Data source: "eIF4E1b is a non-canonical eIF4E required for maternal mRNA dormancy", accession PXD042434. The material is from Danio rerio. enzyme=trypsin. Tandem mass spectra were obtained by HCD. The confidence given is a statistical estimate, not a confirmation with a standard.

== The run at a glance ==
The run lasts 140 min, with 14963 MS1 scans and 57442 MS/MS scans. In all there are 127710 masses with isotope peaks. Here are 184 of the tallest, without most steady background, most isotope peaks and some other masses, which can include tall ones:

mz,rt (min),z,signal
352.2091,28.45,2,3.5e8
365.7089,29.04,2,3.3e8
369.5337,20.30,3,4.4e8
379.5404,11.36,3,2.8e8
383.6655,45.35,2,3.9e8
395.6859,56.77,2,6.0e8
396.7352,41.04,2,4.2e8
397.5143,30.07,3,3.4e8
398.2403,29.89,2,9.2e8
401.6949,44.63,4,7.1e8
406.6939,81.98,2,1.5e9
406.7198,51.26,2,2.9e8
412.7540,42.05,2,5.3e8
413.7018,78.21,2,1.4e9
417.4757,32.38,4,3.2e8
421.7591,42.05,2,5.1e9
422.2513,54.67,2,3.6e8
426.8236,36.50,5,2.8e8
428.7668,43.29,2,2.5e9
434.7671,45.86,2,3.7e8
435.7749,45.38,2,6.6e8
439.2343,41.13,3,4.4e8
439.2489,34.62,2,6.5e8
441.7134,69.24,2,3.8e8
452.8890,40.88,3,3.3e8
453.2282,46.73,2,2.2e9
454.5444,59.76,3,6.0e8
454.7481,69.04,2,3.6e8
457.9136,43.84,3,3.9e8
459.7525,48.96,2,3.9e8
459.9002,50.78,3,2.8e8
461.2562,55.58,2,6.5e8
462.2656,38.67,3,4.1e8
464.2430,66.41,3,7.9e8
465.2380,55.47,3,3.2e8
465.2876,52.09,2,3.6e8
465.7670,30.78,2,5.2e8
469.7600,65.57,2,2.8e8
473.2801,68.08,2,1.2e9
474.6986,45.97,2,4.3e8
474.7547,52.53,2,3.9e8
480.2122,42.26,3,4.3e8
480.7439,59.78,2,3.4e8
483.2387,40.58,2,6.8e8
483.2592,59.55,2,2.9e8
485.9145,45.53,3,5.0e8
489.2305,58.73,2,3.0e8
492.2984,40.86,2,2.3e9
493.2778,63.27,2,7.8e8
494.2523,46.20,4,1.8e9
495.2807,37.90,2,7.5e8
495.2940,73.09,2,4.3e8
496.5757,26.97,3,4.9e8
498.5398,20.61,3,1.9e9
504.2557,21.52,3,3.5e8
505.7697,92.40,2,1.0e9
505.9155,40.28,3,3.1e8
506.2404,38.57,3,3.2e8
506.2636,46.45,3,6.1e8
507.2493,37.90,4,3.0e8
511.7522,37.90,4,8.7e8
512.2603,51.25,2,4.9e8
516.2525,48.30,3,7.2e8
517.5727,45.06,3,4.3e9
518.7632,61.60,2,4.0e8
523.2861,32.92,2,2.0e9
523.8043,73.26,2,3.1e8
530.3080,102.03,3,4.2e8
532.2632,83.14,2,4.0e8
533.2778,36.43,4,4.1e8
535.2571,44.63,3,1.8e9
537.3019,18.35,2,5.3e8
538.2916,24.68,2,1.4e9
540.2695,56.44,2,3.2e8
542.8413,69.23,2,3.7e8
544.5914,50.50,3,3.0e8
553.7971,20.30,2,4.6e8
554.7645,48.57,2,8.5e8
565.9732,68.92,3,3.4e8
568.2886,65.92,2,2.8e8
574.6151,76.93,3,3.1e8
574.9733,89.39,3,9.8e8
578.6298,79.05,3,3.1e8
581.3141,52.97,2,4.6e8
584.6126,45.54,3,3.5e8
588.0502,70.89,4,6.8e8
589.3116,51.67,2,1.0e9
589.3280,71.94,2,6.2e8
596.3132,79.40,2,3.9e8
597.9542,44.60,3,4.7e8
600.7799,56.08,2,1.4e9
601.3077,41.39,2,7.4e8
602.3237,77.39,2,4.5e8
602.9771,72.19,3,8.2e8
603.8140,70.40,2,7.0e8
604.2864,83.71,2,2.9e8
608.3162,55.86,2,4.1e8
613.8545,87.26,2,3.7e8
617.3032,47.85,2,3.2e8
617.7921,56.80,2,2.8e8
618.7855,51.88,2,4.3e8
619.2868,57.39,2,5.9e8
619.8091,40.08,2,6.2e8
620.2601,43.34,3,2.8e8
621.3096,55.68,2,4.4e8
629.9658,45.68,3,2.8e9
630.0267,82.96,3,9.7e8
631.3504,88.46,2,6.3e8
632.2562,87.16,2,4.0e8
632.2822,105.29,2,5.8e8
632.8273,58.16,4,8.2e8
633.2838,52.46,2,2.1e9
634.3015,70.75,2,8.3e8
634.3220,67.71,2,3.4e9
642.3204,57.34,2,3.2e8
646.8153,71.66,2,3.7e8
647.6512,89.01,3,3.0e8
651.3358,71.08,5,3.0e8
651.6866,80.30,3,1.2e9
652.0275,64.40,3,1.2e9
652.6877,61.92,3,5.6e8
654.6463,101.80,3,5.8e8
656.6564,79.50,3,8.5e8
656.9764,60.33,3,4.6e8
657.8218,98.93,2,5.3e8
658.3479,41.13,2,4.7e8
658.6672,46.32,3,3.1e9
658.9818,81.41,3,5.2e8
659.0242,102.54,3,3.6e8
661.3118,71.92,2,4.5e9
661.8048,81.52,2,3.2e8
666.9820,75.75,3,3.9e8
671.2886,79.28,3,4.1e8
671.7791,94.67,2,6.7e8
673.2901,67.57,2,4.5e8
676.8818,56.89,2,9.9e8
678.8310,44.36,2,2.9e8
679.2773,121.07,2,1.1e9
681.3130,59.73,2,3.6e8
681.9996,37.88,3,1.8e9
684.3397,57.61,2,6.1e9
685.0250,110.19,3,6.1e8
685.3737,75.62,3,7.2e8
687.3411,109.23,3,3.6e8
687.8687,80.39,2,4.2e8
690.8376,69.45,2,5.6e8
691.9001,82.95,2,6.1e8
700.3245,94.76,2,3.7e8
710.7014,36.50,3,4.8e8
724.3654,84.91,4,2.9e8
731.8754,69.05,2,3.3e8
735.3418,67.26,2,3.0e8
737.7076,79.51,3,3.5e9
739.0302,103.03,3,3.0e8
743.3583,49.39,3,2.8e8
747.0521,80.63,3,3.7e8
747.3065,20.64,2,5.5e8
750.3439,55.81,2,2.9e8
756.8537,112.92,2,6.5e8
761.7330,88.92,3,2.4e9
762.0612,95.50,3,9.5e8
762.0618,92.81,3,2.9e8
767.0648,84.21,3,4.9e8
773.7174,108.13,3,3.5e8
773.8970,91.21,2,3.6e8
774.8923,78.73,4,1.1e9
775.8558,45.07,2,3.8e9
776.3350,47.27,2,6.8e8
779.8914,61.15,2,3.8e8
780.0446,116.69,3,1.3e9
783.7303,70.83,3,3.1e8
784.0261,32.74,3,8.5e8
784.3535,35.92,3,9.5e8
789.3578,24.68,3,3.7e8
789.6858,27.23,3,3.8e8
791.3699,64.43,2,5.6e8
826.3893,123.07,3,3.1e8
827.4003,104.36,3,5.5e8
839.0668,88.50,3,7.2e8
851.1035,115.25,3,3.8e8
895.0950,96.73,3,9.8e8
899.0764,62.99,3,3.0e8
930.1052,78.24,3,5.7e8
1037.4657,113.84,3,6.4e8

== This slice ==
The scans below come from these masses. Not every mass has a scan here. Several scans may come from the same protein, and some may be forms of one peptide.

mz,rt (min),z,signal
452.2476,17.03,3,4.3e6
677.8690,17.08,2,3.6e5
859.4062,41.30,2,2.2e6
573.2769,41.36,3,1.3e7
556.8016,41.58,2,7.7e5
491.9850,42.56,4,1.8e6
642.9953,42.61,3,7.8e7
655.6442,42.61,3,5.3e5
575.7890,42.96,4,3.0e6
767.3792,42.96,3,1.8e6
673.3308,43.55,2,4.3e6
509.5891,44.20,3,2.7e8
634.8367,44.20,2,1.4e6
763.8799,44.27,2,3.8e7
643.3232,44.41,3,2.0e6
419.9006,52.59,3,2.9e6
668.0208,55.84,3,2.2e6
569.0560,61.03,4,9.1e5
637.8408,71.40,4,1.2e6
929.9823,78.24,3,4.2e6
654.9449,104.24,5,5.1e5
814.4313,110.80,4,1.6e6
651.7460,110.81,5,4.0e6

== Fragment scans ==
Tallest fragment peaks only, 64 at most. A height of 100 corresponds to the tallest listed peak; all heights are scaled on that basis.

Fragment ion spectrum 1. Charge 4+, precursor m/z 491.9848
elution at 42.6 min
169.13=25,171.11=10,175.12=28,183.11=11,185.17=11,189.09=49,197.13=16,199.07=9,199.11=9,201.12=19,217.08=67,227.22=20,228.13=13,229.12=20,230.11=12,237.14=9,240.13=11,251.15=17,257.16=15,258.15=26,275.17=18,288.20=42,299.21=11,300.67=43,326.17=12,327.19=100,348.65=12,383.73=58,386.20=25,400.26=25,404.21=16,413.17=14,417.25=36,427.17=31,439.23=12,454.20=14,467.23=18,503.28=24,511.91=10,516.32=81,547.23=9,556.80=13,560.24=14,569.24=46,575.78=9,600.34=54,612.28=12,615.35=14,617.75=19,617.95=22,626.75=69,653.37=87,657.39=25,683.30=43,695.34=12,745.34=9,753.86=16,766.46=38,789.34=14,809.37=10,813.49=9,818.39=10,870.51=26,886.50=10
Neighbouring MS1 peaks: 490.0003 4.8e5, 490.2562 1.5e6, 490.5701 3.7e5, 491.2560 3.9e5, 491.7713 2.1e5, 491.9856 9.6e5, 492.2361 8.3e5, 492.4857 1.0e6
Top hit: LDTENIEPEASKPVEQK with a calcium ion in place of two protons (+37.947 Da) (unlocalised)
Chance of being right: 0.90
Alternative assignments: none
Explained peaks: 201.12 is a2, 229.12 is b2, 257.16 is y2-H2O, 258.15 is y2-NH3, 275.17 is y2, 300.67 is y5^2+, 326.17 is internal-PVE, 386.20 is y3-H2O, 404.21 is y3, 503.28 is y4, 556.80 is y10^2+, 600.34 is y5, 617.95 is y16^3+, 683.30 is b12^2+, 809.37 is y14-H2O^2+, 818.39 is y14^2+, 886.50 is y8

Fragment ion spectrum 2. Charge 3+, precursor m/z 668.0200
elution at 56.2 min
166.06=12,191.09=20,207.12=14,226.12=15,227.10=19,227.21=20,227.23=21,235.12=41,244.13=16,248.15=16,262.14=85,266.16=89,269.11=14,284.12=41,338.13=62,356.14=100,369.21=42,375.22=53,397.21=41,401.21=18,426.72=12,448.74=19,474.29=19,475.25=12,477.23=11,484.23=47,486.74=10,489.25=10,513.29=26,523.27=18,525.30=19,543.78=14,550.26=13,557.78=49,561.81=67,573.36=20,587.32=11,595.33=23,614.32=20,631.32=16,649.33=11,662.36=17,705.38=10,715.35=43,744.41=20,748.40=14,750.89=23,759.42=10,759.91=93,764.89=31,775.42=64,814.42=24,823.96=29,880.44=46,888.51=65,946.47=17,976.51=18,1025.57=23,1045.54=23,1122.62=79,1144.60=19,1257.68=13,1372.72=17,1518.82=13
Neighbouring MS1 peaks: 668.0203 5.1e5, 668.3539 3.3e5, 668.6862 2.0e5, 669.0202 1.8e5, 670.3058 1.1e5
Top hit: SMHKPEGLPHISDVVLDK
Chance of being right: 0.99
Alternative assignments: none
Explained peaks: 191.09 is a2, 207.12 is internal-PH-CO, 227.10 is internal-PE, 235.12 is internal-PH, 244.13 is y2-H2O, 262.14 is y2, 266.16 is internal-HK, 269.11 is internal-MH, 284.12 is internal-PEG, 338.13 is b3-H2O, 356.14 is b3, 375.22 is y3, 397.21 is internal-PEGL, 401.21 is internal-SDVV, 474.29 is y4, 484.23 is b4, 489.25 is b9^2+, 513.29 is y9^2+, 550.26 is internal-PHISD, 557.78 is b10^2+, 561.81 is y10^2+, 573.36 is y5, 595.33 is y16^3+, 614.32 is b11^2+, 631.32 is internal-PEGLPH, 649.33 is internal-PHISDV, 715.35 is b13^2+, 759.91 is y14^2+, 764.89 is b14^2+, 775.42 is y7, 814.42 is b15^2+, 823.96 is y15^2+, 880.44 is b8, 888.51 is y8, 1025.57 is y9, 1122.62 is y10, 1518.82 is y14

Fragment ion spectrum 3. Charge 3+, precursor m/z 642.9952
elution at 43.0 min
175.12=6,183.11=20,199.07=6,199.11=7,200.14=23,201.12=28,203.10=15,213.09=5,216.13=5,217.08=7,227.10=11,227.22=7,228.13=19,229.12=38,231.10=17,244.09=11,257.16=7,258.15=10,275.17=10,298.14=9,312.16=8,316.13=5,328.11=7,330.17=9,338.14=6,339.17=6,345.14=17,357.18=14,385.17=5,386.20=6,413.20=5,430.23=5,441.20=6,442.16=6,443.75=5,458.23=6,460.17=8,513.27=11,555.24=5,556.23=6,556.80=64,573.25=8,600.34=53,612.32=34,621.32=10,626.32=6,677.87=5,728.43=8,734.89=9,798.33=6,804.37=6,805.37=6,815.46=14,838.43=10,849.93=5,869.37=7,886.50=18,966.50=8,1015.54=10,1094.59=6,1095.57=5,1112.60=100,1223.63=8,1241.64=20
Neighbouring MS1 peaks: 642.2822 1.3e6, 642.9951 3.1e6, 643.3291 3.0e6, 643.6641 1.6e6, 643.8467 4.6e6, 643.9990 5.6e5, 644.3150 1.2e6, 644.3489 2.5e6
Compared with scan 1, this peptide measures about 37.95 Da lighter. Shared peaks include scan 1's b2, y2, y5, y8 and y10^2+.
Top hit: LDTENIEPEASKPVEQK
Chance of being right: 0.99
Alternative assignments: none
Explained peaks: 199.07 is internal-DT-H2O, 199.11 is internal-EP-CO, 200.14 is internal-NI-CO, 201.12 is a2, 203.10 is internal-TE-CO, 213.09 is internal-TE-H2O, 216.13 is internal-SK, 217.08 is internal-DT, 227.10 is internal-EP, 228.13 is internal-NI, 229.12 is b2, 231.10 is internal-TE, 244.09 is internal-EN, 257.16 is y2-H2O, 258.15 is y2-NH3, 275.17 is y2, 298.14 is internal-PEA, 312.16 is b3-H2O, 330.17 is b3, 339.17 is internal-ENI-H2O, 345.14 is internal-TEN, 357.18 is internal-ENI, 385.17 is internal-PEAS, 386.20 is y3-H2O, 441.20 is b4-H2O, 443.75 is y8^2+, 458.23 is internal-TENI, 460.17 is internal-DTEN, 513.27 is internal-PEASK, 555.24 is b5-H2O, 556.23 is b5-NH3, 556.80 is y10^2+, 573.25 is b5, 600.34 is y5, 612.32 is y11-H2O^2+, 621.32 is y11^2+, 677.87 is y12^2+, 728.43 is y6, 734.89 is y13^2+, 815.46 is y7, 849.93 is y15^2+, 886.50 is y8, 1015.54 is y9, 1094.59 is y10-H2O, 1095.57 is y10-NH3, 1112.60 is y10, 1223.63 is y11-H2O, 1241.64 is y11

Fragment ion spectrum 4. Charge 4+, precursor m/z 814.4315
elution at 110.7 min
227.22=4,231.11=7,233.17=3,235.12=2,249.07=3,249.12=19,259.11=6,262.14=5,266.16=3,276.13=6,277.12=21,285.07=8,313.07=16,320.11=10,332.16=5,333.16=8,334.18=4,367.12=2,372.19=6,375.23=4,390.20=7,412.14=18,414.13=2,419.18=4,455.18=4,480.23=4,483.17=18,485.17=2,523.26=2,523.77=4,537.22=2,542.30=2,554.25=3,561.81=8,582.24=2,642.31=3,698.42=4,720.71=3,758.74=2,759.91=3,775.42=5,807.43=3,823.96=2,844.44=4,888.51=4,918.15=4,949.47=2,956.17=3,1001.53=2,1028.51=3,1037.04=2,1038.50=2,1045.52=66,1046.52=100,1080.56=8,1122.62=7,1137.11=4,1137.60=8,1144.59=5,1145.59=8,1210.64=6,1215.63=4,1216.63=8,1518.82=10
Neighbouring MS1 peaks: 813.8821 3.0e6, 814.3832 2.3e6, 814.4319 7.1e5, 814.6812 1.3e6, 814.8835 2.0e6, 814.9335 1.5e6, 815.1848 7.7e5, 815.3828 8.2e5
Relative to scan 2, the neutral mass is about 1252.66 Da heavier. The peaks in common include scan 2's y3, y7, y8, y10, y10^2+, y14, y14^2+ and y15^2+.
Top hit: EFLLGFQFISASMHKPEGLPHISDVVLDK
Chance of being right: 0.99
Alternative assignments: none
Explained peaks: 249.12 is a2, 259.11 is b2-H2O, 262.14 is y2, 277.12 is b2, 333.16 is internal-GFQ, 372.19 is b3-H2O, 375.23 is y3, 390.20 is b3, 480.23 is internal-GFQF, 542.30 is b5-H2O, 561.81 is y10^2+, 720.71 is y20^3+, 759.91 is y14^2+, 775.42 is y7, 807.43 is y22^3+, 823.96 is y15^2+, 888.51 is y8, 918.15 is y25^3+, 1001.53 is y18^2+, 1037.04 is y19^2+, 1080.56 is y20^2+, 1122.62 is y10, 1137.11 is y21^2+, 1137.60 is y21^2+ isotope, 1210.64 is y22^2+, 1518.82 is y14

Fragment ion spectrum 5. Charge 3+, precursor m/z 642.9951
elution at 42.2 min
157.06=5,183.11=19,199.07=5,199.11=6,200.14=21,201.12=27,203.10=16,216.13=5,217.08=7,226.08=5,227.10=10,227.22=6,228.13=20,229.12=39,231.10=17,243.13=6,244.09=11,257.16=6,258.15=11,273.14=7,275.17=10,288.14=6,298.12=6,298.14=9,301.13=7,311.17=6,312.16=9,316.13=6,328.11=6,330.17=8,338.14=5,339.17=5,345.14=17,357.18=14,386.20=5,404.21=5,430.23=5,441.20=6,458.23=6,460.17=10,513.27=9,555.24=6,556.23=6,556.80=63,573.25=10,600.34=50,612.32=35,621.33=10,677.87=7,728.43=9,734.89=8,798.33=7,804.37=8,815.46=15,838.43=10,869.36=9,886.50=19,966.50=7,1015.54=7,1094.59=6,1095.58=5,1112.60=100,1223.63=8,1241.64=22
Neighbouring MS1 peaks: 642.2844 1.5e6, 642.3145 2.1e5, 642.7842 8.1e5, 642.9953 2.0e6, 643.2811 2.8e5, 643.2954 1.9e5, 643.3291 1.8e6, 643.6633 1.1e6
Same precursor as scan 3. Recurring here: scan 3's y8, y9, y10, y10^2+, y11, y11^2+, y12^2+ and y13^2+.
Top hit: LDTENIEPEASKPVEQK
Chance of being right: 0.99
Alternative assignments: none
Explained peaks: 199.07 is internal-DT-H2O, 199.11 is internal-EP-CO, 200.14 is internal-NI-CO, 201.12 is a2, 203.10 is internal-TE-CO, 216.13 is internal-SK, 217.08 is internal-DT, 226.08 is internal-EN-H2O, 227.10 is internal-EP, 228.13 is internal-NI, 229.12 is b2, 231.10 is internal-TE, 243.13 is internal-IE, 244.09 is internal-EN, 257.16 is y2-H2O, 258.15 is y2-NH3, 275.17 is y2, 298.14 is internal-PEA, 312.16 is b3-H2O, 330.17 is b3, 339.17 is internal-ENI-H2O, 345.14 is internal-TEN, 357.18 is internal-ENI, 386.20 is y3-H2O, 404.21 is y3, 441.20 is b4-H2O, 458.23 is internal-TENI, 460.17 is internal-DTEN, 513.27 is internal-PEASK, 555.24 is b5-H2O, 556.23 is b5-NH3, 556.80 is y10^2+, 573.25 is b5, 600.34 is y5, 612.32 is y11-H2O^2+, 621.33 is y11^2+, 677.87 is y12^2+, 728.43 is y6, 734.89 is y13^2+, 815.46 is y7, 886.50 is y8, 1015.54 is y9, 1094.59 is y10-H2O, 1095.58 is y10-NH3, 1112.60 is y10, 1223.63 is y11-H2O, 1241.64 is y11

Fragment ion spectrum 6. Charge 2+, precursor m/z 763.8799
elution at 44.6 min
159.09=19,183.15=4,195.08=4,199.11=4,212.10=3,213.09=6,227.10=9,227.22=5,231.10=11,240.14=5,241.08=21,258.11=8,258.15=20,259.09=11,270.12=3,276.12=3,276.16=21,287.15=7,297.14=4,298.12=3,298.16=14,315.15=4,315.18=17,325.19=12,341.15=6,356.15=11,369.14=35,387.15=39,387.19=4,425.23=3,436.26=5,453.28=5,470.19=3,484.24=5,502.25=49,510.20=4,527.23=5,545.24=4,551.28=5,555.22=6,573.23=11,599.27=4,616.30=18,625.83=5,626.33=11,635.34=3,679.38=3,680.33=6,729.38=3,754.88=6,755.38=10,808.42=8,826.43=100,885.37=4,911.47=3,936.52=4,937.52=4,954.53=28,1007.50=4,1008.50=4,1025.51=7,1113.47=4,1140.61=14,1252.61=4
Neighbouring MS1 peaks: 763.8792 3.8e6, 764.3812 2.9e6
Top hit: EEQWKPINPEEK
Chance of being right: 0.99
Alternative assignments: none
Explained peaks: 159.09 is imm W, 199.11 is internal-PE-CO, 212.10 is internal-NP, 227.10 is internal-PE, 231.10 is a2, 241.08 is b2-H2O, 258.11 is internal-EQ, 258.15 is y2-H2O, 259.09 is b2, 276.16 is y2, 287.15 is internal-QW-CO, 315.15 is internal-QW, 315.18 is internal-WK, 325.19 is internal-PIN, 341.15 is internal-NPE, 356.15 is internal-PEE, 369.14 is b3-H2O, 387.15 is b3, 387.19 is y3-H2O, 453.28 is internal-KPIN, 470.19 is internal-NPEE, 484.24 is y4-H2O, 502.25 is y4, 545.24 is a4, 551.28 is internal-PINPE, 555.22 is b4-H2O, 573.23 is b4, 599.27 is y5-NH3, 616.30 is y5, 625.83 is y10-H2O^2+, 680.33 is internal-PINPEE, 729.38 is y6, 754.88 is prec-H2O^2+, 755.38 is prec-H2O^2+ isotope, 808.42 is y7-H2O, 826.43 is y7, 911.47 is b7, 936.52 is y8-H2O, 937.52 is y8-H2O isotope, 954.53 is y8, 1007.50 is b8-H2O, 1008.50 is b8-H2O isotope, 1025.51 is b8, 1140.61 is y9

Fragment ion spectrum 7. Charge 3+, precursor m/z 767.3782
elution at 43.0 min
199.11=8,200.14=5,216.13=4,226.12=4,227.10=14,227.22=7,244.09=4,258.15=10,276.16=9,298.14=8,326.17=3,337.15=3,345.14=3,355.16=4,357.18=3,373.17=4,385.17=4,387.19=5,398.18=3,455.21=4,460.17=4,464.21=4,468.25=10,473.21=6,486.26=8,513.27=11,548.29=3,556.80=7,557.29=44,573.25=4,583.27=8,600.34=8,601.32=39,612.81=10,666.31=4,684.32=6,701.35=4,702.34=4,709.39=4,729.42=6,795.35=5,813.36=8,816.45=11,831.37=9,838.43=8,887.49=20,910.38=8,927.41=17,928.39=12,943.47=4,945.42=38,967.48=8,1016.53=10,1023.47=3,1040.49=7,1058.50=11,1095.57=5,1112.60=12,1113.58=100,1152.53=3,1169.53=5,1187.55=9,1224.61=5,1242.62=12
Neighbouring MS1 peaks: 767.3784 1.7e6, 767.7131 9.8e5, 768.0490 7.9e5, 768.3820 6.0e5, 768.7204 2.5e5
Top hit: EDKLDTENIEPEASKPVEQ[Deamidated]K
Chance of being right: 0.95
Alternative assignments: none
Explained peaks: 199.11 is internal-EP-CO, 216.13 is internal-SK, 227.10 is internal-EP, 244.09 is internal-EN, 258.15 is y2-H2O, 276.16 is y2, 298.14 is internal-PEA, 326.17 is internal-PVE, 345.14 is internal-TEN, 355.16 is b3-H2O, 357.18 is internal-ENI, 373.17 is b3, 385.17 is internal-PEAS, 387.19 is y3-H2O, 455.21 is internal-PVEQ[Deamidated], 460.17 is internal-DTEN, 464.21 is b8-H2O^2+, 468.25 is b4-H2O, 473.21 is b8^2+, 486.26 is b4, 513.27 is internal-PEASK, 548.29 is y10-H2O^2+, 557.29 is y10^2+, 601.32 is y5, 612.81 is y11-H2O^2+, 684.32 is b6-H2O, 729.42 is y6, 813.36 is b7-H2O, 816.45 is y7, 831.37 is b7, 887.49 is y8, 927.41 is b8-H2O, 928.39 is b8-NH3, 945.42 is b8, 1016.53 is y9, 1040.49 is b9-H2O, 1058.50 is b9, 1095.57 is y10-H2O, 1113.58 is y10, 1169.53 is b10-H2O, 1187.55 is b10, 1224.61 is y11-H2O, 1242.62 is y11

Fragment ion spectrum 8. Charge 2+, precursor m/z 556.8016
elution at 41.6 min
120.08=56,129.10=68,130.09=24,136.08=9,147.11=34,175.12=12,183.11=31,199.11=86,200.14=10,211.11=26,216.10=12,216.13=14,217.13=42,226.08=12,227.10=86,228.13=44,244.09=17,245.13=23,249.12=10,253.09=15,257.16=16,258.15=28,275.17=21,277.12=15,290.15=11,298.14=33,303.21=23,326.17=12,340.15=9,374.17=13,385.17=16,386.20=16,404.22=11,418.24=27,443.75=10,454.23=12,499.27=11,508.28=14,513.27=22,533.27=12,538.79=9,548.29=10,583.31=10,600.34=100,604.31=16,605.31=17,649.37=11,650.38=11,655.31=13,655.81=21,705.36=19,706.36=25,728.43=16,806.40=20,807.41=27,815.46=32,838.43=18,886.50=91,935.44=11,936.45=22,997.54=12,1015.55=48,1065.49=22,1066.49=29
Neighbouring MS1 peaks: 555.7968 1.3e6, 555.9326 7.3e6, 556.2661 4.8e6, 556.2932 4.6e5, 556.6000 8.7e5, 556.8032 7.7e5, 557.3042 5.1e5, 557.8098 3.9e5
Compared with scan 5, the neutral mass is about 814.37 Da lighter. The peaks in common include that scan's y2, y3, y5, y6, y7, y8 and y9.
Top hit: PEASKPVEQK
Chance of being right: 0.99
Alternative assignments: none
Explained peaks: 129.10 is y1-H2O, 130.09 is y1-NH3, 147.11 is y1, 199.11 is a2, 216.13 is internal-SK, 227.10 is b2, 257.16 is y2-H2O, 258.15 is y2-NH3, 275.17 is y2, 298.14 is b3, 326.17 is internal-PVE, 385.17 is b4, 386.20 is y3-H2O, 404.22 is y3, 443.75 is y8^2+, 454.23 is internal-PVEQ, 499.27 is y9-H2O^2+, 508.28 is y9^2+, 513.27 is b5, 548.29 is prec-NH3^2+, 583.31 is y5-NH3, 600.34 is y5, 728.43 is y6, 815.46 is y7, 838.43 is b8, 886.50 is y8, 997.54 is y9-H2O, 1015.55 is y9

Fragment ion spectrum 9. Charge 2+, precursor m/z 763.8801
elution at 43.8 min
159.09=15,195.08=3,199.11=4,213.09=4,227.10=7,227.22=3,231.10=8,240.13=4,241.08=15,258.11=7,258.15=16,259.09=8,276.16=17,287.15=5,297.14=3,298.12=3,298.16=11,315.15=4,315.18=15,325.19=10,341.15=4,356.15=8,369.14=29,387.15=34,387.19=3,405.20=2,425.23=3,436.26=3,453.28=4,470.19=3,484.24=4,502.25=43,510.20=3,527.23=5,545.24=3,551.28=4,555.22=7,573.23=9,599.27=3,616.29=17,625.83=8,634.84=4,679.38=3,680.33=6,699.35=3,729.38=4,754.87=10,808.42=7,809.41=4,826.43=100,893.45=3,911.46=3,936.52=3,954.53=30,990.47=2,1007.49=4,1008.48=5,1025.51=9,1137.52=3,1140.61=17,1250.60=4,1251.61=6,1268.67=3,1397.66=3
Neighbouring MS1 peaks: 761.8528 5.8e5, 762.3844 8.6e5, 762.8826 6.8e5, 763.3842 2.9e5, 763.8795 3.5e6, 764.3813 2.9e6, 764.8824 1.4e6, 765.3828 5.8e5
The same precursor as scan 6. The peaks in common include scan 6's b8, y2, y4, y5, y6, y7, y8 and y9.
Top hit: EEQWKPINPEEK
Chance of being right: 0.99
Alternative assignments: none
Explained peaks: 159.09 is imm W, 199.11 is internal-PE-CO, 227.10 is internal-PE, 231.10 is a2, 241.08 is b2-H2O, 258.11 is internal-EQ, 258.15 is y2-H2O, 259.09 is b2, 276.16 is y2, 287.15 is internal-QW-CO, 315.15 is internal-QW, 315.18 is internal-WK, 325.19 is internal-PIN, 341.15 is internal-NPE, 356.15 is internal-PEE, 369.14 is b3-H2O, 387.15 is b3, 387.19 is y3-H2O, 405.20 is y3, 453.28 is internal-KPIN, 470.19 is internal-NPEE, 484.24 is y4-H2O, 502.25 is y4, 545.24 is a4, 551.28 is internal-PINPE, 555.22 is b4-H2O, 573.23 is b4, 599.27 is y5-NH3, 616.29 is y5, 625.83 is y10-H2O^2+, 634.84 is y10^2+, 680.33 is internal-PINPEE, 729.38 is y6, 754.87 is prec-H2O^2+, 808.42 is y7-H2O, 809.41 is y7-NH3, 826.43 is y7, 893.45 is b7-H2O, 911.46 is b7, 936.52 is y8-H2O, 954.53 is y8, 1007.49 is b8-H2O, 1008.48 is b8-NH3, 1025.51 is b8, 1140.61 is y9, 1251.61 is b10, 1268.67 is y10

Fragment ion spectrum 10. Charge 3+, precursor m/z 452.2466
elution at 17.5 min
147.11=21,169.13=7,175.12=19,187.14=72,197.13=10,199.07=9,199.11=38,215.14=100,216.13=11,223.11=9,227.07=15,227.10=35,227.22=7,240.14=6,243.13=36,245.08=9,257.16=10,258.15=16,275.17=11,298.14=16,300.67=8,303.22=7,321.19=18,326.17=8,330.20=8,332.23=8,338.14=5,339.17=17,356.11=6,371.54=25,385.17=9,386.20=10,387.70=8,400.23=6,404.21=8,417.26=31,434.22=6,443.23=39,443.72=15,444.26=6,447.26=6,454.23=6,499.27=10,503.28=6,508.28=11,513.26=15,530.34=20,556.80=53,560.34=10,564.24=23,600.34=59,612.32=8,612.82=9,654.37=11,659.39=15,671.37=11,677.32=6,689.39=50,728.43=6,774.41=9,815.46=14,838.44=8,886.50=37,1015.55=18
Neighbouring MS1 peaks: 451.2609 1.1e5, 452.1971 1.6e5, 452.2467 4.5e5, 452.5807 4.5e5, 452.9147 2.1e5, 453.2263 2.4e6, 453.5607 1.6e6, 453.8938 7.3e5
Relative to scan 8, the neutral mass is about 242.13 Da heavier. Recurring here: scan 8's y2, y3, y5, y6, y7, y8, y9 and y9^2+.
Top hit: IEPEASKPVEQK
Chance of being right: 0.99
Alternative assignments: none
Explained peaks: 147.11 is y1, 215.14 is a2, 243.13 is b2, 257.16 is y2-H2O, 258.15 is y2-NH3, 275.17 is y2, 298.14 is internal-PEA, 300.67 is y5^2+, 326.17 is internal-PVE, 371.54 is y10^3+, 385.17 is internal-PEAS, 386.20 is y3-H2O, 404.21 is y3, 454.23 is internal-PVEQ, 499.27 is y9-H2O^2+, 503.28 is y4, 508.28 is y9^2+, 556.80 is y10^2+, 600.34 is y5, 612.32 is y11-H2O^2+, 612.82 is y11-H2O^2+ isotope, 728.43 is y6, 815.46 is y7, 886.50 is y8, 1015.55 is y9

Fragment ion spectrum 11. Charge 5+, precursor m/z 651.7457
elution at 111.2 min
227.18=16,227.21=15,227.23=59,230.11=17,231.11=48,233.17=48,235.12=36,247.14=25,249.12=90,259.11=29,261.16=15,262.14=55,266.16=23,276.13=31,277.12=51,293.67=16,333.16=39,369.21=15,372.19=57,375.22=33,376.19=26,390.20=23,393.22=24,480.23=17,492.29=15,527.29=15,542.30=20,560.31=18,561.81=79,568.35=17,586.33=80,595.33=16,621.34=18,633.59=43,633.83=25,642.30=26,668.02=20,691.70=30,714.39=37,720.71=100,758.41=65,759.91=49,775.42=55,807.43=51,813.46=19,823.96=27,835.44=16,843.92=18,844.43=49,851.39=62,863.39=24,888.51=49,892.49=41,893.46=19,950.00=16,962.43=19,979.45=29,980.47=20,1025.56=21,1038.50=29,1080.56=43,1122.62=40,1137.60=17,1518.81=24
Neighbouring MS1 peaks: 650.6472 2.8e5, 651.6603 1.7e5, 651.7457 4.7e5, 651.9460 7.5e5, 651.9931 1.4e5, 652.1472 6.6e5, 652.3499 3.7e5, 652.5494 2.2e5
Same neutral mass as scan 4, at another charge. Shared peaks include scan 4's y10, y10^2+, y14, y14^2+, y15^2+, y20^2+, y20^3+ and y22^3+.
Top hit: EFLLGFQFISASMHKPEGLPHISDVVLDK
Chance of being right: 0.99
Alternative assignments: none
Explained peaks: 227.18 is internal-LL, 233.17 is internal-FL-CO, 235.12 is internal-PH, 249.12 is a2, 259.11 is b2-H2O, 261.16 is internal-FL, 262.14 is y2, 266.16 is internal-HK, 276.13 is internal-FQ, 277.12 is b2, 333.16 is internal-GFQ, 372.19 is b3-H2O, 375.22 is y3, 390.20 is b3, 480.23 is internal-GFQF, 542.30 is b5-H2O, 560.31 is b5, 561.81 is y10^2+, 595.33 is y16^3+, 668.02 is y18^3+, 691.70 is y19^3+, 720.71 is y20^3+, 758.41 is y21^3+, 759.91 is y14^2+, 775.42 is y7, 807.43 is y22^3+, 823.96 is y15^2+, 835.44 is b7, 888.51 is y8, 892.49 is y16^2+, 1025.56 is y9, 1080.56 is y20^2+, 1122.62 is y10, 1518.81 is y14
Further peaks fit a co-eluting peptide: VFEVSLADLQNDEVAFR/3 at m/z 651.33, with 247.14 is b2, 376.19 is b3, 393.22 is y3, 492.29 is y4, 621.34 is y5

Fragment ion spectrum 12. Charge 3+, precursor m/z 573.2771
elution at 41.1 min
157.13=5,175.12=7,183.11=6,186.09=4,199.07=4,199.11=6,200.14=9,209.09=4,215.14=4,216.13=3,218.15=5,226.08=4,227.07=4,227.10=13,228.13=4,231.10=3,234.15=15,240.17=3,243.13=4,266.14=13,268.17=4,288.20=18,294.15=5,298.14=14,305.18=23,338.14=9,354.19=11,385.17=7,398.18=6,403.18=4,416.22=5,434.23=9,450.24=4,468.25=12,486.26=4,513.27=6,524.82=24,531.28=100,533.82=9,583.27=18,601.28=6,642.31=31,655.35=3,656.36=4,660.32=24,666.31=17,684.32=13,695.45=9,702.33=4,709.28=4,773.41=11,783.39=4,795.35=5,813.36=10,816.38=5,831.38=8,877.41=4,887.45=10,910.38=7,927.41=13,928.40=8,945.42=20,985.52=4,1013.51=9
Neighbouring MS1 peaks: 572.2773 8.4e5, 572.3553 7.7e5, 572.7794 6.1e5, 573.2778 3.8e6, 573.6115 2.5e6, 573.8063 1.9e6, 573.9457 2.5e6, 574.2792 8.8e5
Compared with scan 7, this peptide measures about 582.30 Da lighter. The peaks in common include scan 7's b4, b7 and b8. Shifted by that mass, divided by the ion's charge: scan 7's y7 to 234.15 (y2 here), y8 to 305.18 (y3 here), y9 to 434.23 (y4 here), y10 to 531.28 (y5 here), y10^2+ to 266.14 (y5^2+ here).
Top hit: EDKLDTENIEPEASK
Chance of being right: 0.99
Alternative assignments: none
Explained peaks: 199.11 is internal-EP-CO, 200.14 is internal-NI-CO, 209.09 is internal-EP-H2O, 215.14 is internal-IE-CO, 216.13 is y2-H2O, 227.07 is b2-H2O, 227.10 is internal-EP, 228.13 is internal-NI, 231.10 is internal-TE, 234.15 is y2, 243.13 is internal-IE, 266.14 is y5^2+, 298.14 is internal-PEA, 305.18 is y3, 385.17 is internal-PEAS, 416.22 is y4-H2O, 434.23 is y4, 468.25 is b4-H2O, 486.26 is b4, 513.27 is y5-H2O, 531.28 is y5, 583.27 is b5-H2O, 601.28 is b5, 642.31 is y6-H2O, 660.32 is y6, 684.32 is b6-H2O, 702.33 is b6, 773.41 is y7, 813.36 is b7-H2O, 831.38 is b7, 887.45 is y8, 927.41 is b8-H2O, 928.40 is b8-NH3, 945.42 is b8

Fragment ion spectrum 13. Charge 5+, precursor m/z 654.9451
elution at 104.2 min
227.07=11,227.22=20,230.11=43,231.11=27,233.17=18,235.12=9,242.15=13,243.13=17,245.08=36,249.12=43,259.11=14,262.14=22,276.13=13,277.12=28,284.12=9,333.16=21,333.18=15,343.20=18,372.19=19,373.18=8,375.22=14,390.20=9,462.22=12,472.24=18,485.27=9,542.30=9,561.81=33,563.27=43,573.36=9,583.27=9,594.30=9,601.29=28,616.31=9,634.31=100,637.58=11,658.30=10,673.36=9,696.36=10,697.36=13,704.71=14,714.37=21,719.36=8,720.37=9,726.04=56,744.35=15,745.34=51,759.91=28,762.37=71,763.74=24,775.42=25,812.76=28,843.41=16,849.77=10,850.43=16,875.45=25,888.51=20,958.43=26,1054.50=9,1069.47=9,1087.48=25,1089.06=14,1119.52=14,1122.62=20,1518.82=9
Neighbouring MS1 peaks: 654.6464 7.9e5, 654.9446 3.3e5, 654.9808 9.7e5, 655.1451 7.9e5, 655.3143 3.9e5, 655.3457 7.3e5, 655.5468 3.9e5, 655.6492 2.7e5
Relative to scan 4, the neutral mass is about 15.99 Da heavier. Shared peaks include scan 4's y2, y3, y7, y8, y10, y10^2+, y14 and y14^2+. Moved by the same mass, divided by the ion's charge: scan 4's y20^3+ to 726.04, y22^3+ to 812.76.
Top hit: EFLLGFQFISASM[Oxidation]HKPEGLPHISDVVLDK
Chance of being right: 0.90
Alternative assignments: none
Explained peaks: 249.12 is a2, 259.11 is b2-H2O, 262.14 is y2, 277.12 is b2, 284.12 is internal-PEG, 333.16 is internal-GFQ, 372.19 is b3-H2O, 375.22 is y3, 390.20 is b3, 485.27 is b4-H2O, 542.30 is b5-H2O, 561.81 is y10^2+, 573.36 is y5, 673.36 is y18^3+, 726.04 is y20^3+, 759.91 is y14^2+, 763.74 is y21^3+, 775.42 is y7, 812.76 is y22^3+, 888.51 is y8, 1122.62 is y10, 1518.82 is y14
Further peaks fit a co-eluting peptide: TQLEELEDELQATEDAK/3 at m/z 654.65, with 230.11 is b2, 333.18 is y3, 343.20 is b3, 462.22 is y4, 472.24 is b4, 563.27 is y5, 601.29 is b5, 634.31 is y6, 714.37 is b6, 762.37 is y7, 843.41 is b7, 875.45 is y8, 1087.48 is b9, 1119.52 is y10

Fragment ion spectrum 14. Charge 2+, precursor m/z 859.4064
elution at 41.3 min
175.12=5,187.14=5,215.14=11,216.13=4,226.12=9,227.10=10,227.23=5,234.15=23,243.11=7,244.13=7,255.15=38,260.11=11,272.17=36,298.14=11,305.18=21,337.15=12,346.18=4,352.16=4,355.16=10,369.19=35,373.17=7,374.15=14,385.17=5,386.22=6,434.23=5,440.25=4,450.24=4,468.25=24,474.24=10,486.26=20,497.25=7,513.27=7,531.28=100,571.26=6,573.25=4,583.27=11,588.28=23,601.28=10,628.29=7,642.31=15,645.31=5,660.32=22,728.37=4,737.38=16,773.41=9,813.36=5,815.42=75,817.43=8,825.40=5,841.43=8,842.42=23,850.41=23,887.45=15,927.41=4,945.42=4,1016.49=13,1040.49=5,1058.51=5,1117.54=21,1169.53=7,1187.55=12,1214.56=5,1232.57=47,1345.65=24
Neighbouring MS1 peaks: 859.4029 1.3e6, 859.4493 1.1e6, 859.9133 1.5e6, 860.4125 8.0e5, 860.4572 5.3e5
The same neutral mass as scan 12, in a different charge state and at about the same time. Recurring here: that scan's b8, y2, y3, y4, y5, y6, y7 and y8.
Top hit: EDKLDTENIEPEASK
Chance of being right: 0.90
Alternative assignments: none
Explained peaks: 216.13 is y2-H2O, 227.10 is internal-EP, 234.15 is y2, 244.13 is internal-DK, 298.14 is internal-PEA, 305.18 is y3, 355.16 is b3-H2O, 373.17 is b3, 385.17 is internal-PEAS, 434.23 is y4, 468.25 is b4-H2O, 486.26 is b4, 513.27 is y5-H2O, 531.28 is y5, 583.27 is b5-H2O, 601.28 is b5, 642.31 is y6-H2O, 660.32 is y6, 728.37 is y13-H2O^2+, 737.38 is y13^2+, 773.41 is y7, 813.36 is b7-H2O, 850.41 is prec-H2O^2+, 887.45 is y8, 927.41 is b8-H2O, 945.42 is b8, 1016.49 is y9, 1040.49 is b9-H2O, 1058.51 is b9, 1117.54 is y10, 1169.53 is b10-H2O, 1187.55 is b10, 1214.56 is y11-H2O, 1232.57 is y11, 1345.65 is y12

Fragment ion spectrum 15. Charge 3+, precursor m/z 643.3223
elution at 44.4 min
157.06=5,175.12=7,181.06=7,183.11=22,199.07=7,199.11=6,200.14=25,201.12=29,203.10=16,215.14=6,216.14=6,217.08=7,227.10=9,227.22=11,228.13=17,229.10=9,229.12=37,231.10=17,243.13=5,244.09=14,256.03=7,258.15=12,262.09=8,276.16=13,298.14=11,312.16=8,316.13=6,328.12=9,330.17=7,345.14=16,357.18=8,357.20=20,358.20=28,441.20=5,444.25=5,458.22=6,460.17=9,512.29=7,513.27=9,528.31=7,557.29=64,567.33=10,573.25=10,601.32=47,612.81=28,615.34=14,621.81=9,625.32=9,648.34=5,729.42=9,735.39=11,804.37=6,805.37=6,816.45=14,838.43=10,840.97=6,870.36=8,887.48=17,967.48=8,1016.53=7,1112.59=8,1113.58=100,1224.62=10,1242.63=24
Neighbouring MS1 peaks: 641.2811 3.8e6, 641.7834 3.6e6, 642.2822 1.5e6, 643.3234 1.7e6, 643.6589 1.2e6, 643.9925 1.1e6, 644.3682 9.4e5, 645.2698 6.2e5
Compared with scan 3, the neutral mass is about 0.98 Da heavier. Recurring here: scan 3's b2, b3 and b5. Shifted by that mass: that scan's y2 to 276.16, y5 to 601.32, y6 to 729.42, y7 to 816.45, y8 to 887.48.
Top hit: LDTENIEPEASKPVEQ[Deamidated]K
Chance of being right: 0.99
Alternative assignments: none
Explained peaks: 199.07 is internal-DT-H2O, 199.11 is internal-EP-CO, 200.14 is internal-NI-CO, 201.12 is a2, 203.10 is y3^2+, 215.14 is internal-IE-CO, 216.14 is internal-SK, 217.08 is internal-DT, 227.10 is internal-EP, 228.13 is internal-NI, 229.12 is b2, 231.10 is internal-TE, 243.13 is internal-IE, 244.09 is internal-EN, 258.15 is y2-H2O, 276.16 is y2, 298.14 is internal-PEA, 312.16 is b3-H2O, 330.17 is b3, 345.14 is internal-TEN, 357.18 is internal-ENI, 441.20 is b4-H2O, 444.25 is y8^2+, 458.22 is internal-TENI, 460.17 is internal-DTEN, 513.27 is internal-PEASK, 557.29 is y10^2+, 573.25 is b5, 601.32 is y5, 612.81 is y11-H2O^2+, 621.81 is y11^2+, 729.42 is y6, 735.39 is y13^2+, 816.45 is y7, 887.48 is y8, 1016.53 is y9, 1113.58 is y10, 1224.62 is y11-H2O, 1242.63 is y11

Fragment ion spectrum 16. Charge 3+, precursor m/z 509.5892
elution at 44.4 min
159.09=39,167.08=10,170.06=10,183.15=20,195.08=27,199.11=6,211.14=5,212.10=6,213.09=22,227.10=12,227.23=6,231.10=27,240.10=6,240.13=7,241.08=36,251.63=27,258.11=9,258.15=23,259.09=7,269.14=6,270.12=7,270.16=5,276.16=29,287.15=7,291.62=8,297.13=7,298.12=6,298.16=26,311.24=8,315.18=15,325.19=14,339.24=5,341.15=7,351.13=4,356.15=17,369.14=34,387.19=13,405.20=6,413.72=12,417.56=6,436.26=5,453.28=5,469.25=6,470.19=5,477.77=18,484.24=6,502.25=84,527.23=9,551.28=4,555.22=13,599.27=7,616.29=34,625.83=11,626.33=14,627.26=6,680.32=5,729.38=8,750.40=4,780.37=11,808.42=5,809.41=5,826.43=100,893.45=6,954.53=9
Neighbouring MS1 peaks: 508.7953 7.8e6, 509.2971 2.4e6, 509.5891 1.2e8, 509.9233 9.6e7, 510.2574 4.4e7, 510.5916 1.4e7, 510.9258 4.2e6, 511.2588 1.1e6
The same neutral mass as scan 9, in a different charge state. Shared peaks include that scan's b2, y2, y3, y4, y5, y6, y7 and y8.
Top hit: EEQWKPINPEEK
Chance of being right: 0.99
Alternative assignments: none
Explained peaks: 159.09 is imm W, 183.15 is internal-PI-CO, 199.11 is internal-PE-CO, 211.14 is internal-PI, 212.10 is internal-NP, 227.10 is internal-PE, 231.10 is a2, 240.10 is internal-EQ-H2O, 241.08 is b2-H2O, 251.63 is y4^2+, 258.11 is internal-EQ, 258.15 is y2-H2O, 259.09 is b2, 276.16 is y2, 315.18 is internal-WK, 325.19 is internal-PIN, 339.24 is internal-KPI, 341.15 is internal-NPE, 356.15 is internal-PEE, 369.14 is b3-H2O, 387.19 is y3-H2O, 405.20 is y3, 413.72 is y7^2+, 453.28 is internal-KPIN, 469.25 is y8-NH3^2+, 470.19 is internal-NPEE, 477.77 is y8^2+, 484.24 is y4-H2O, 502.25 is y4, 551.28 is internal-PINPE, 555.22 is b4-H2O, 599.27 is y5-NH3, 616.29 is y5, 625.83 is y10-H2O^2+, 626.33 is y10-NH3^2+, 729.38 is y6, 780.37 is b6-H2O, 808.42 is y7-H2O, 809.41 is y7-NH3, 826.43 is y7, 893.45 is b7-H2O, 954.53 is y8

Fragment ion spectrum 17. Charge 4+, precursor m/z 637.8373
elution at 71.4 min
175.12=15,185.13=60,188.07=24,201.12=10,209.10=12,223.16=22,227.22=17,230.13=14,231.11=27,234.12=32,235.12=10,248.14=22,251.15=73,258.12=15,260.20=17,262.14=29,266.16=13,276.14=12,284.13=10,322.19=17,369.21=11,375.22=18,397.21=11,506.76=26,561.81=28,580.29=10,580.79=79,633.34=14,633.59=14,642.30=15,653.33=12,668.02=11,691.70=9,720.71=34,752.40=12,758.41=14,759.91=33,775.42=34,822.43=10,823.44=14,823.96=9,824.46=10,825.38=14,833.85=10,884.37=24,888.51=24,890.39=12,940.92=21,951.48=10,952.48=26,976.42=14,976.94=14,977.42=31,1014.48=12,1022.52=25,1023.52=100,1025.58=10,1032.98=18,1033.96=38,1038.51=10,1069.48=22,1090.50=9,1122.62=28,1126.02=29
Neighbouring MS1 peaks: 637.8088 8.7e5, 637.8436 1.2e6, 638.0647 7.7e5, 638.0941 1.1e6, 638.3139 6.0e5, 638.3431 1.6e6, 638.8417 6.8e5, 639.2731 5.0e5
Relative to scan 2, this peptide measures about 546.28 Da heavier. The peaks in common include scan 2's y2, y3, y7, y8, y10, y10^2+, y14^2+ and y15^2+.
Top hit: QFISASMHKPEGLPHISDVVLDK
Chance of being right: 0.99
Alternative assignments: none
Explained peaks: 248.14 is a2, 258.12 is b2-H2O, 262.14 is y2, 276.14 is b2, 284.13 is internal-PEG, 375.22 is y3, 397.21 is internal-PEGL, 506.76 is b9-H2O^2+, 561.81 is y10^2+, 633.34 is prec-H2O^4+, 633.59 is prec-NH3^4+, 668.02 is y18^3+, 691.70 is y19^3+, 720.71 is y20^3+, 758.41 is y21^3+, 759.91 is y14^2+, 775.42 is y7, 823.96 is y15^2+, 824.46 is y15^2+ isotope, 888.51 is y8, 1122.62 is y10

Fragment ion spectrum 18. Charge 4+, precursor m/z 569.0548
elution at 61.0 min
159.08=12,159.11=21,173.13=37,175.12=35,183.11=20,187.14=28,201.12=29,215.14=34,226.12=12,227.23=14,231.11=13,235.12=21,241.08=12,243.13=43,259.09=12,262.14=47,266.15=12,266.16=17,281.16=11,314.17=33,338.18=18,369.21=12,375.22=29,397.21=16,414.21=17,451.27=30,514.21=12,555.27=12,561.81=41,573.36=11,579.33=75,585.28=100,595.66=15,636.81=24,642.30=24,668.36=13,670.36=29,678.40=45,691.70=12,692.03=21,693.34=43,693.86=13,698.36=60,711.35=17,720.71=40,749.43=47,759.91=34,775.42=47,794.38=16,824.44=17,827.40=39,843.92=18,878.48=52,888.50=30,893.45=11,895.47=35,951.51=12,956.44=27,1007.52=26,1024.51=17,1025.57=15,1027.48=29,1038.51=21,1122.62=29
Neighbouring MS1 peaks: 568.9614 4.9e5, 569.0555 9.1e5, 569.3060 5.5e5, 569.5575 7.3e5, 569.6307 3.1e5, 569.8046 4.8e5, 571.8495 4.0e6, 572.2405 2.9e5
Relative to scan 2, the neutral mass is about 271.15 Da heavier. Shared peaks include that scan's y3, y5, y7, y8, y9, y10, y10^2+ and y14^2+.
Top hit: ISASMHKPEGLPHISDVVLDK
Chance of being right: 0.99
Alternative assignments: none
Explained peaks: 173.13 is a2, 183.11 is b2-H2O, 201.12 is b2, 262.14 is y2, 314.17 is internal-DVV, 338.18 is internal-HIS, 375.22 is y3, 397.21 is internal-PEGL, 561.81 is y10^2+, 573.36 is y5, 691.70 is y19^3+, 692.03 is y19^3+ isotope, 720.71 is y20^3+, 759.91 is y14^2+, 775.42 is y7, 888.50 is y8, 1025.57 is y9, 1038.51 is b10, 1122.62 is y10

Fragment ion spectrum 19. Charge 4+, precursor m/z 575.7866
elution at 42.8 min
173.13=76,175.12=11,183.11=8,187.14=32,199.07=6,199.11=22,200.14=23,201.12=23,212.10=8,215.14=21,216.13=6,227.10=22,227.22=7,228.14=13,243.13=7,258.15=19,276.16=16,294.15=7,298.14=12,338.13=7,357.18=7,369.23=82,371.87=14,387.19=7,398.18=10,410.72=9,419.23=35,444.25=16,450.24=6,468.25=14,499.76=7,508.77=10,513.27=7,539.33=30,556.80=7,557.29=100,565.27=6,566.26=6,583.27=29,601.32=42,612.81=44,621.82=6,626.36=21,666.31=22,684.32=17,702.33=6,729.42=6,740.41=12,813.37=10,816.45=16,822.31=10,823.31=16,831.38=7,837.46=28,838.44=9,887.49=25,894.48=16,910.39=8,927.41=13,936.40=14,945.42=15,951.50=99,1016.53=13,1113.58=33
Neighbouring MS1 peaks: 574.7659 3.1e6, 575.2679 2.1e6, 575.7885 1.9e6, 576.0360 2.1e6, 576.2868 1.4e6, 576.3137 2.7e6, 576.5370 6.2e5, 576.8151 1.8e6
The same neutral mass as scan 7, in a different charge state and at about the same time. Shared peaks include that scan's y2, y5, y6, y7, y8, y9, y10 and y10^2+.
Top hit: EDKLDTENIEPEASKPVEQ[Deamidated]K
Chance of being right: 0.99
Alternative assignments: none
Explained peaks: 258.15 is y2-H2O, 276.16 is y2, 298.14 is internal-PEA, 357.18 is internal-ENI, 371.87 is y10^3+, 387.19 is y3-H2O, 444.25 is y8^2+, 468.25 is b4-H2O, 499.76 is y9-H2O^2+, 508.77 is y9^2+, 513.27 is internal-PEASK, 557.29 is y10^2+, 583.27 is b5-H2O, 601.32 is y5, 612.81 is y11-H2O^2+, 621.82 is y11^2+, 684.32 is b6-H2O, 702.33 is b6, 729.42 is y6, 813.37 is b7-H2O, 816.45 is y7, 831.38 is b7, 887.49 is y8, 927.41 is b8-H2O, 945.42 is b8, 1016.53 is y9, 1113.58 is y10

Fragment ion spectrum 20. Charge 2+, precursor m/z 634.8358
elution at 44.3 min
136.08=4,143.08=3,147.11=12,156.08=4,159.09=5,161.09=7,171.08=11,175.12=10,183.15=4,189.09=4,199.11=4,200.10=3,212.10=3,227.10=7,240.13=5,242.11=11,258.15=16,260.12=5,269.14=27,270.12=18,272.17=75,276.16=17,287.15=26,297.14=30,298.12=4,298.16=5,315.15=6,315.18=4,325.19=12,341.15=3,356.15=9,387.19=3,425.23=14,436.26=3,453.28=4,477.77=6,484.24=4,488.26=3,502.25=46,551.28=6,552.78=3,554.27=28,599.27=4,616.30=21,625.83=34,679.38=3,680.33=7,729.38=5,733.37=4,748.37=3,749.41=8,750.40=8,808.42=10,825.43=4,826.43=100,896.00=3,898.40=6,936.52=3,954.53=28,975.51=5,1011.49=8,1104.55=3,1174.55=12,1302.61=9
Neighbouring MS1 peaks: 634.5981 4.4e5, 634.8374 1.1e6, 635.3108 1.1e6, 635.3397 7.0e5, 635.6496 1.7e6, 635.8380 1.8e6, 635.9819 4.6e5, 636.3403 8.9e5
Relative to scan 6, the neutral mass is about 258.09 Da lighter. Recurring here: scan 6's y2, y4, y5, y6, y7 and y8. Moved by the same mass: scan 6's b4 to 315.15 (b2 here).
Top hit: QWKPINPEEK
Chance of being right: 0.99
Alternative assignments: none
Explained peaks: 147.11 is y1, 159.09 is imm W, 199.11 is internal-PE-CO, 212.10 is internal-NP, 227.10 is internal-PE, 258.15 is y2-H2O, 276.16 is y2, 287.15 is a2, 297.14 is b2-H2O, 298.12 is b2-NH3, 315.15 is b2, 315.18 is internal-WK, 325.19 is internal-PIN, 341.15 is internal-NPE, 356.15 is internal-PEE, 387.19 is y3-H2O, 425.23 is b3-H2O, 453.28 is internal-KPIN, 477.77 is y8^2+, 484.24 is y4-H2O, 488.26 is b8-H2O^2+, 502.25 is y4, 551.28 is internal-PINPE, 552.78 is b9-H2O^2+, 599.27 is y5-NH3, 616.30 is y5, 625.83 is prec-H2O^2+, 680.33 is internal-PINPEE, 729.38 is y6, 749.41 is b6-H2O, 750.40 is b6-NH3, 808.42 is y7-H2O, 826.43 is y7, 936.52 is y8-H2O, 954.53 is y8, 975.51 is b8-H2O, 1104.55 is b9-H2O

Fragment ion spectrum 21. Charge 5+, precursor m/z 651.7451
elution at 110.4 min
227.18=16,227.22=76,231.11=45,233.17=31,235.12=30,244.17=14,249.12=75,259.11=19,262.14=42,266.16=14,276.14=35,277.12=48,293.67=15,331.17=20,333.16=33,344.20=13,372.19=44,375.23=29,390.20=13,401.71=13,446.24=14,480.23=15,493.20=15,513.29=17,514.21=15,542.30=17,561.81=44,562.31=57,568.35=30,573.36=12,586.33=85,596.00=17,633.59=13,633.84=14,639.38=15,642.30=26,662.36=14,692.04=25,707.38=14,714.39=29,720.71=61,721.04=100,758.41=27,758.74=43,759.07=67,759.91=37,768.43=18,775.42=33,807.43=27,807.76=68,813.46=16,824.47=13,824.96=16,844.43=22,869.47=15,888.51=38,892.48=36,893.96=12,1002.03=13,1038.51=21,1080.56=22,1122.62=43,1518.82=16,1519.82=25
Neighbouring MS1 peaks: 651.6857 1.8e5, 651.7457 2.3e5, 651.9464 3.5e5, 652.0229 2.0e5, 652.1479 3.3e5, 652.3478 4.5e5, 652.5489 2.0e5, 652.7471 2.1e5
Same precursor as scan 11. The peaks in common include that scan's y10^2+, y14, y14^2+, y16^2+, y20^2+, y20^3+, y21^3+ and y22^3+.
Top hit: EFLLGFQFISASMHKPEGLPHISDVVLDK
Chance of being right: 0.99
Alternative assignments: none
Explained peaks: 249.12 is a2, 259.11 is b2-H2O, 262.14 is y2, 277.12 is b2, 333.16 is internal-GFQ, 372.19 is b3-H2O, 375.23 is y3, 390.20 is b3, 446.24 is internal-LGFQ, 480.23 is internal-GFQF, 513.29 is y9^2+, 542.30 is b5-H2O, 561.81 is y10^2+, 562.31 is y10^2+ isotope, 573.36 is y5, 707.38 is b6, 720.71 is y20^3+, 721.04 is y20^3+ isotope, 758.41 is y21^3+, 758.74 is y21^3+ isotope, 759.07 is y21^3+ 2nd isotope, 759.91 is y14^2+, 775.42 is y7, 807.43 is y22^3+, 807.76 is y22^3+ isotope, 888.51 is y8, 892.48 is y16^2+, 1080.56 is y20^2+, 1122.62 is y10, 1518.82 is y14, 1519.82 is y14 isotope

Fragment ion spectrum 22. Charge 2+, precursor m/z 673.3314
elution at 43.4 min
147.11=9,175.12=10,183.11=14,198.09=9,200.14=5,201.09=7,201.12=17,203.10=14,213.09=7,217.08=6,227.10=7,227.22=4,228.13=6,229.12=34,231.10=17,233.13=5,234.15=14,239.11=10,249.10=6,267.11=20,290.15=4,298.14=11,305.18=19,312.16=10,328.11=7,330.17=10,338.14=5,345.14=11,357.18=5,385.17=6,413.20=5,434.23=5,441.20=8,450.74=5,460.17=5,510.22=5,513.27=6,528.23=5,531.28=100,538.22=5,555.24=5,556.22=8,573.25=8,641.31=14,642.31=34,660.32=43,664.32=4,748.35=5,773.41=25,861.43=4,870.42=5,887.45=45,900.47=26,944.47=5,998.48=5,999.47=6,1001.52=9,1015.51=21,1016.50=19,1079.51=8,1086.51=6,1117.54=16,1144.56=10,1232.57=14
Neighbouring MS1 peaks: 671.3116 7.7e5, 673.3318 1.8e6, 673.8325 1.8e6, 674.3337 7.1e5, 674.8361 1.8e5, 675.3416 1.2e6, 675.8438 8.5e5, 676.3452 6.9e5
Compared with scan 14, this peptide measures about 372.15 Da lighter. The peaks in common include scan 14's y4, y5, y6, y7, y8, y9, y10 and y11.
Top hit: LDTENIEPEASK
Chance of being right: 0.99
Alternative assignments: none
Explained peaks: 147.11 is y1, 200.14 is internal-NI-CO, 201.09 is internal-EA, 201.12 is a2, 203.10 is internal-TE-CO, 213.09 is internal-TE-H2O, 217.08 is internal-DT, 227.10 is internal-EP, 228.13 is internal-NI, 229.12 is b2, 231.10 is internal-TE, 234.15 is y2, 298.14 is internal-PEA, 305.18 is y3, 312.16 is b3-H2O, 330.17 is b3, 345.14 is internal-TEN, 357.18 is internal-ENI, 385.17 is internal-PEAS, 434.23 is y4, 441.20 is b4-H2O, 460.17 is internal-DTEN, 513.27 is y5-H2O, 531.28 is y5, 555.24 is b5-H2O, 556.22 is b5-NH3, 573.25 is b5, 642.31 is y6-H2O, 660.32 is y6, 664.32 is prec-H2O^2+, 773.41 is y7, 870.42 is y8-NH3, 887.45 is y8, 998.48 is y9-H2O, 999.47 is y9-NH3, 1016.50 is y9, 1117.54 is y10, 1232.57 is y11

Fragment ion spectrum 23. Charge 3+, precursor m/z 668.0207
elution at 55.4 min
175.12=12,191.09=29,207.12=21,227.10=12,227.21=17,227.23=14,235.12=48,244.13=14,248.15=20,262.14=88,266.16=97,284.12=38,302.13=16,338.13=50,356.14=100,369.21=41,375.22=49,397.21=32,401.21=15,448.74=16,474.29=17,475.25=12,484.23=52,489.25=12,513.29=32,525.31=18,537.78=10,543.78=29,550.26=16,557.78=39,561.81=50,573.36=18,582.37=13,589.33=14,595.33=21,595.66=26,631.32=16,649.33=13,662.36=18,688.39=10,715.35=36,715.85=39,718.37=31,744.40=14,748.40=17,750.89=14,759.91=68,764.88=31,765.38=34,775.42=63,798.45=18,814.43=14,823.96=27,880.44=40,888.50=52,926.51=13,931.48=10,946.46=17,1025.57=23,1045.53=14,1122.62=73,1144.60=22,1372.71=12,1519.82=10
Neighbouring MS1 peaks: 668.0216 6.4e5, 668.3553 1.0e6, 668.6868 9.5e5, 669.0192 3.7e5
The same precursor as scan 2. Recurring here: scan 2's y8, y9, y9^2+, y10, y10^2+, y14^2+, y15^2+ and y16^3+.
Top hit: SMHKPEGLPHISDVVLDK
Chance of being right: 0.99
Alternative assignments: none
Explained peaks: 191.09 is a2, 207.12 is internal-PH-CO, 227.10 is internal-PE, 235.12 is internal-PH, 244.13 is y2-H2O, 262.14 is y2, 266.16 is internal-HK, 284.12 is internal-PEG, 302.13 is internal-SDV, 338.13 is b3-H2O, 356.14 is b3, 375.22 is y3, 397.21 is internal-PEGL, 401.21 is internal-SDVV, 474.29 is y4, 484.23 is b4, 489.25 is b9^2+, 513.29 is y9^2+, 550.26 is internal-PHISD, 557.78 is b10^2+, 561.81 is y10^2+, 573.36 is y5, 595.33 is y16^3+, 595.66 is y16^3+ isotope, 631.32 is internal-PEGLPH, 649.33 is internal-PHISDV, 688.39 is y6, 715.35 is b13^2+, 715.85 is b13^2+ isotope, 759.91 is y14^2+, 764.88 is b14^2+, 765.38 is b14^2+ isotope, 775.42 is y7, 814.43 is b15^2+, 823.96 is y15^2+, 880.44 is b8, 888.50 is y8, 1025.57 is y9, 1122.62 is y10

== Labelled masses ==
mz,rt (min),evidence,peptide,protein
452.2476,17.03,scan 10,IEPEASKPVEQK,eif4g1a
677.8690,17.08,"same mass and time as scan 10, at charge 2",IEPEASKPVEQK,eif4g1a
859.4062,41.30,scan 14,EDKLDTENIEPEASK,eif4g1a
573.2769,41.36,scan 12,EDKLDTENIEPEASK,eif4g1a
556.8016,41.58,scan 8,PEASKPVEQK,eif4g1a
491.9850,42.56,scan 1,LDTENIEPEASKPVEQK with a calcium ion in place of two protons (+37.947 Da) (unlocalised),eif4g1a
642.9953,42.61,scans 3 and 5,LDTENIEPEASKPVEQK,eif4g1a
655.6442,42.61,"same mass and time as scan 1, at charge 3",LDTENIEPEASKPVEQK with a calcium ion in place of two protons (+37.947 Da); the site is not settled,eif4g1a
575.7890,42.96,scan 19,EDKLDTENIEPEASKPVEQ[Deamidated]K,eif4g1a
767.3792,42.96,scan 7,EDKLDTENIEPEASKPVEQ[Deamidated]K,eif4g1a
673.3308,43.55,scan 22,LDTENIEPEASK,eif4g1a
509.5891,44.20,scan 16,EEQWKPINPEEK,eif4g1a
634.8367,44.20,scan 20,QWKPINPEEK,eif4g1a
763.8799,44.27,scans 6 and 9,EEQWKPINPEEK,eif4g1a
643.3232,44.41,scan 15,LDTENIEPEASKPVEQ[Deamidated]K,eif4g1a
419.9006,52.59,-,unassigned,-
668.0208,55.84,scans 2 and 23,SMHKPEGLPHISDVVLDK,eif4g1a
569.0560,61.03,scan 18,ISASMHKPEGLPHISDVVLDK,eif4g1a
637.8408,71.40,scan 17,QFISASMHKPEGLPHISDVVLDK,eif4g1a
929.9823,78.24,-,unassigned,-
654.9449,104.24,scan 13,EFLLGFQFISASM[Oxidation]HKPEGLPHISDVVLDK,eif4g1a
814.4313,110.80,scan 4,EFLLGFQFISASMHKPEGLPHISDVVLDK,eif4g1a
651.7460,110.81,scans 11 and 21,EFLLGFQFISASMHKPEGLPHISDVVLDK,eif4g1a

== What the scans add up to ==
- Scans 1, 2, 3, 4, 5, 6, 7, 8, 9, 10, 11, 12, 13, 14, 15, 16, 17, 18, 19, 20, 21, 22 and 23: 12 peptides of Eukaryotic translation initiation factor 4 gamma 1a isoform X1 (eif4g1a, A0A8M3B020). These scans cover residues 608-627, 632-643 and 649-677 of its 1640 residues.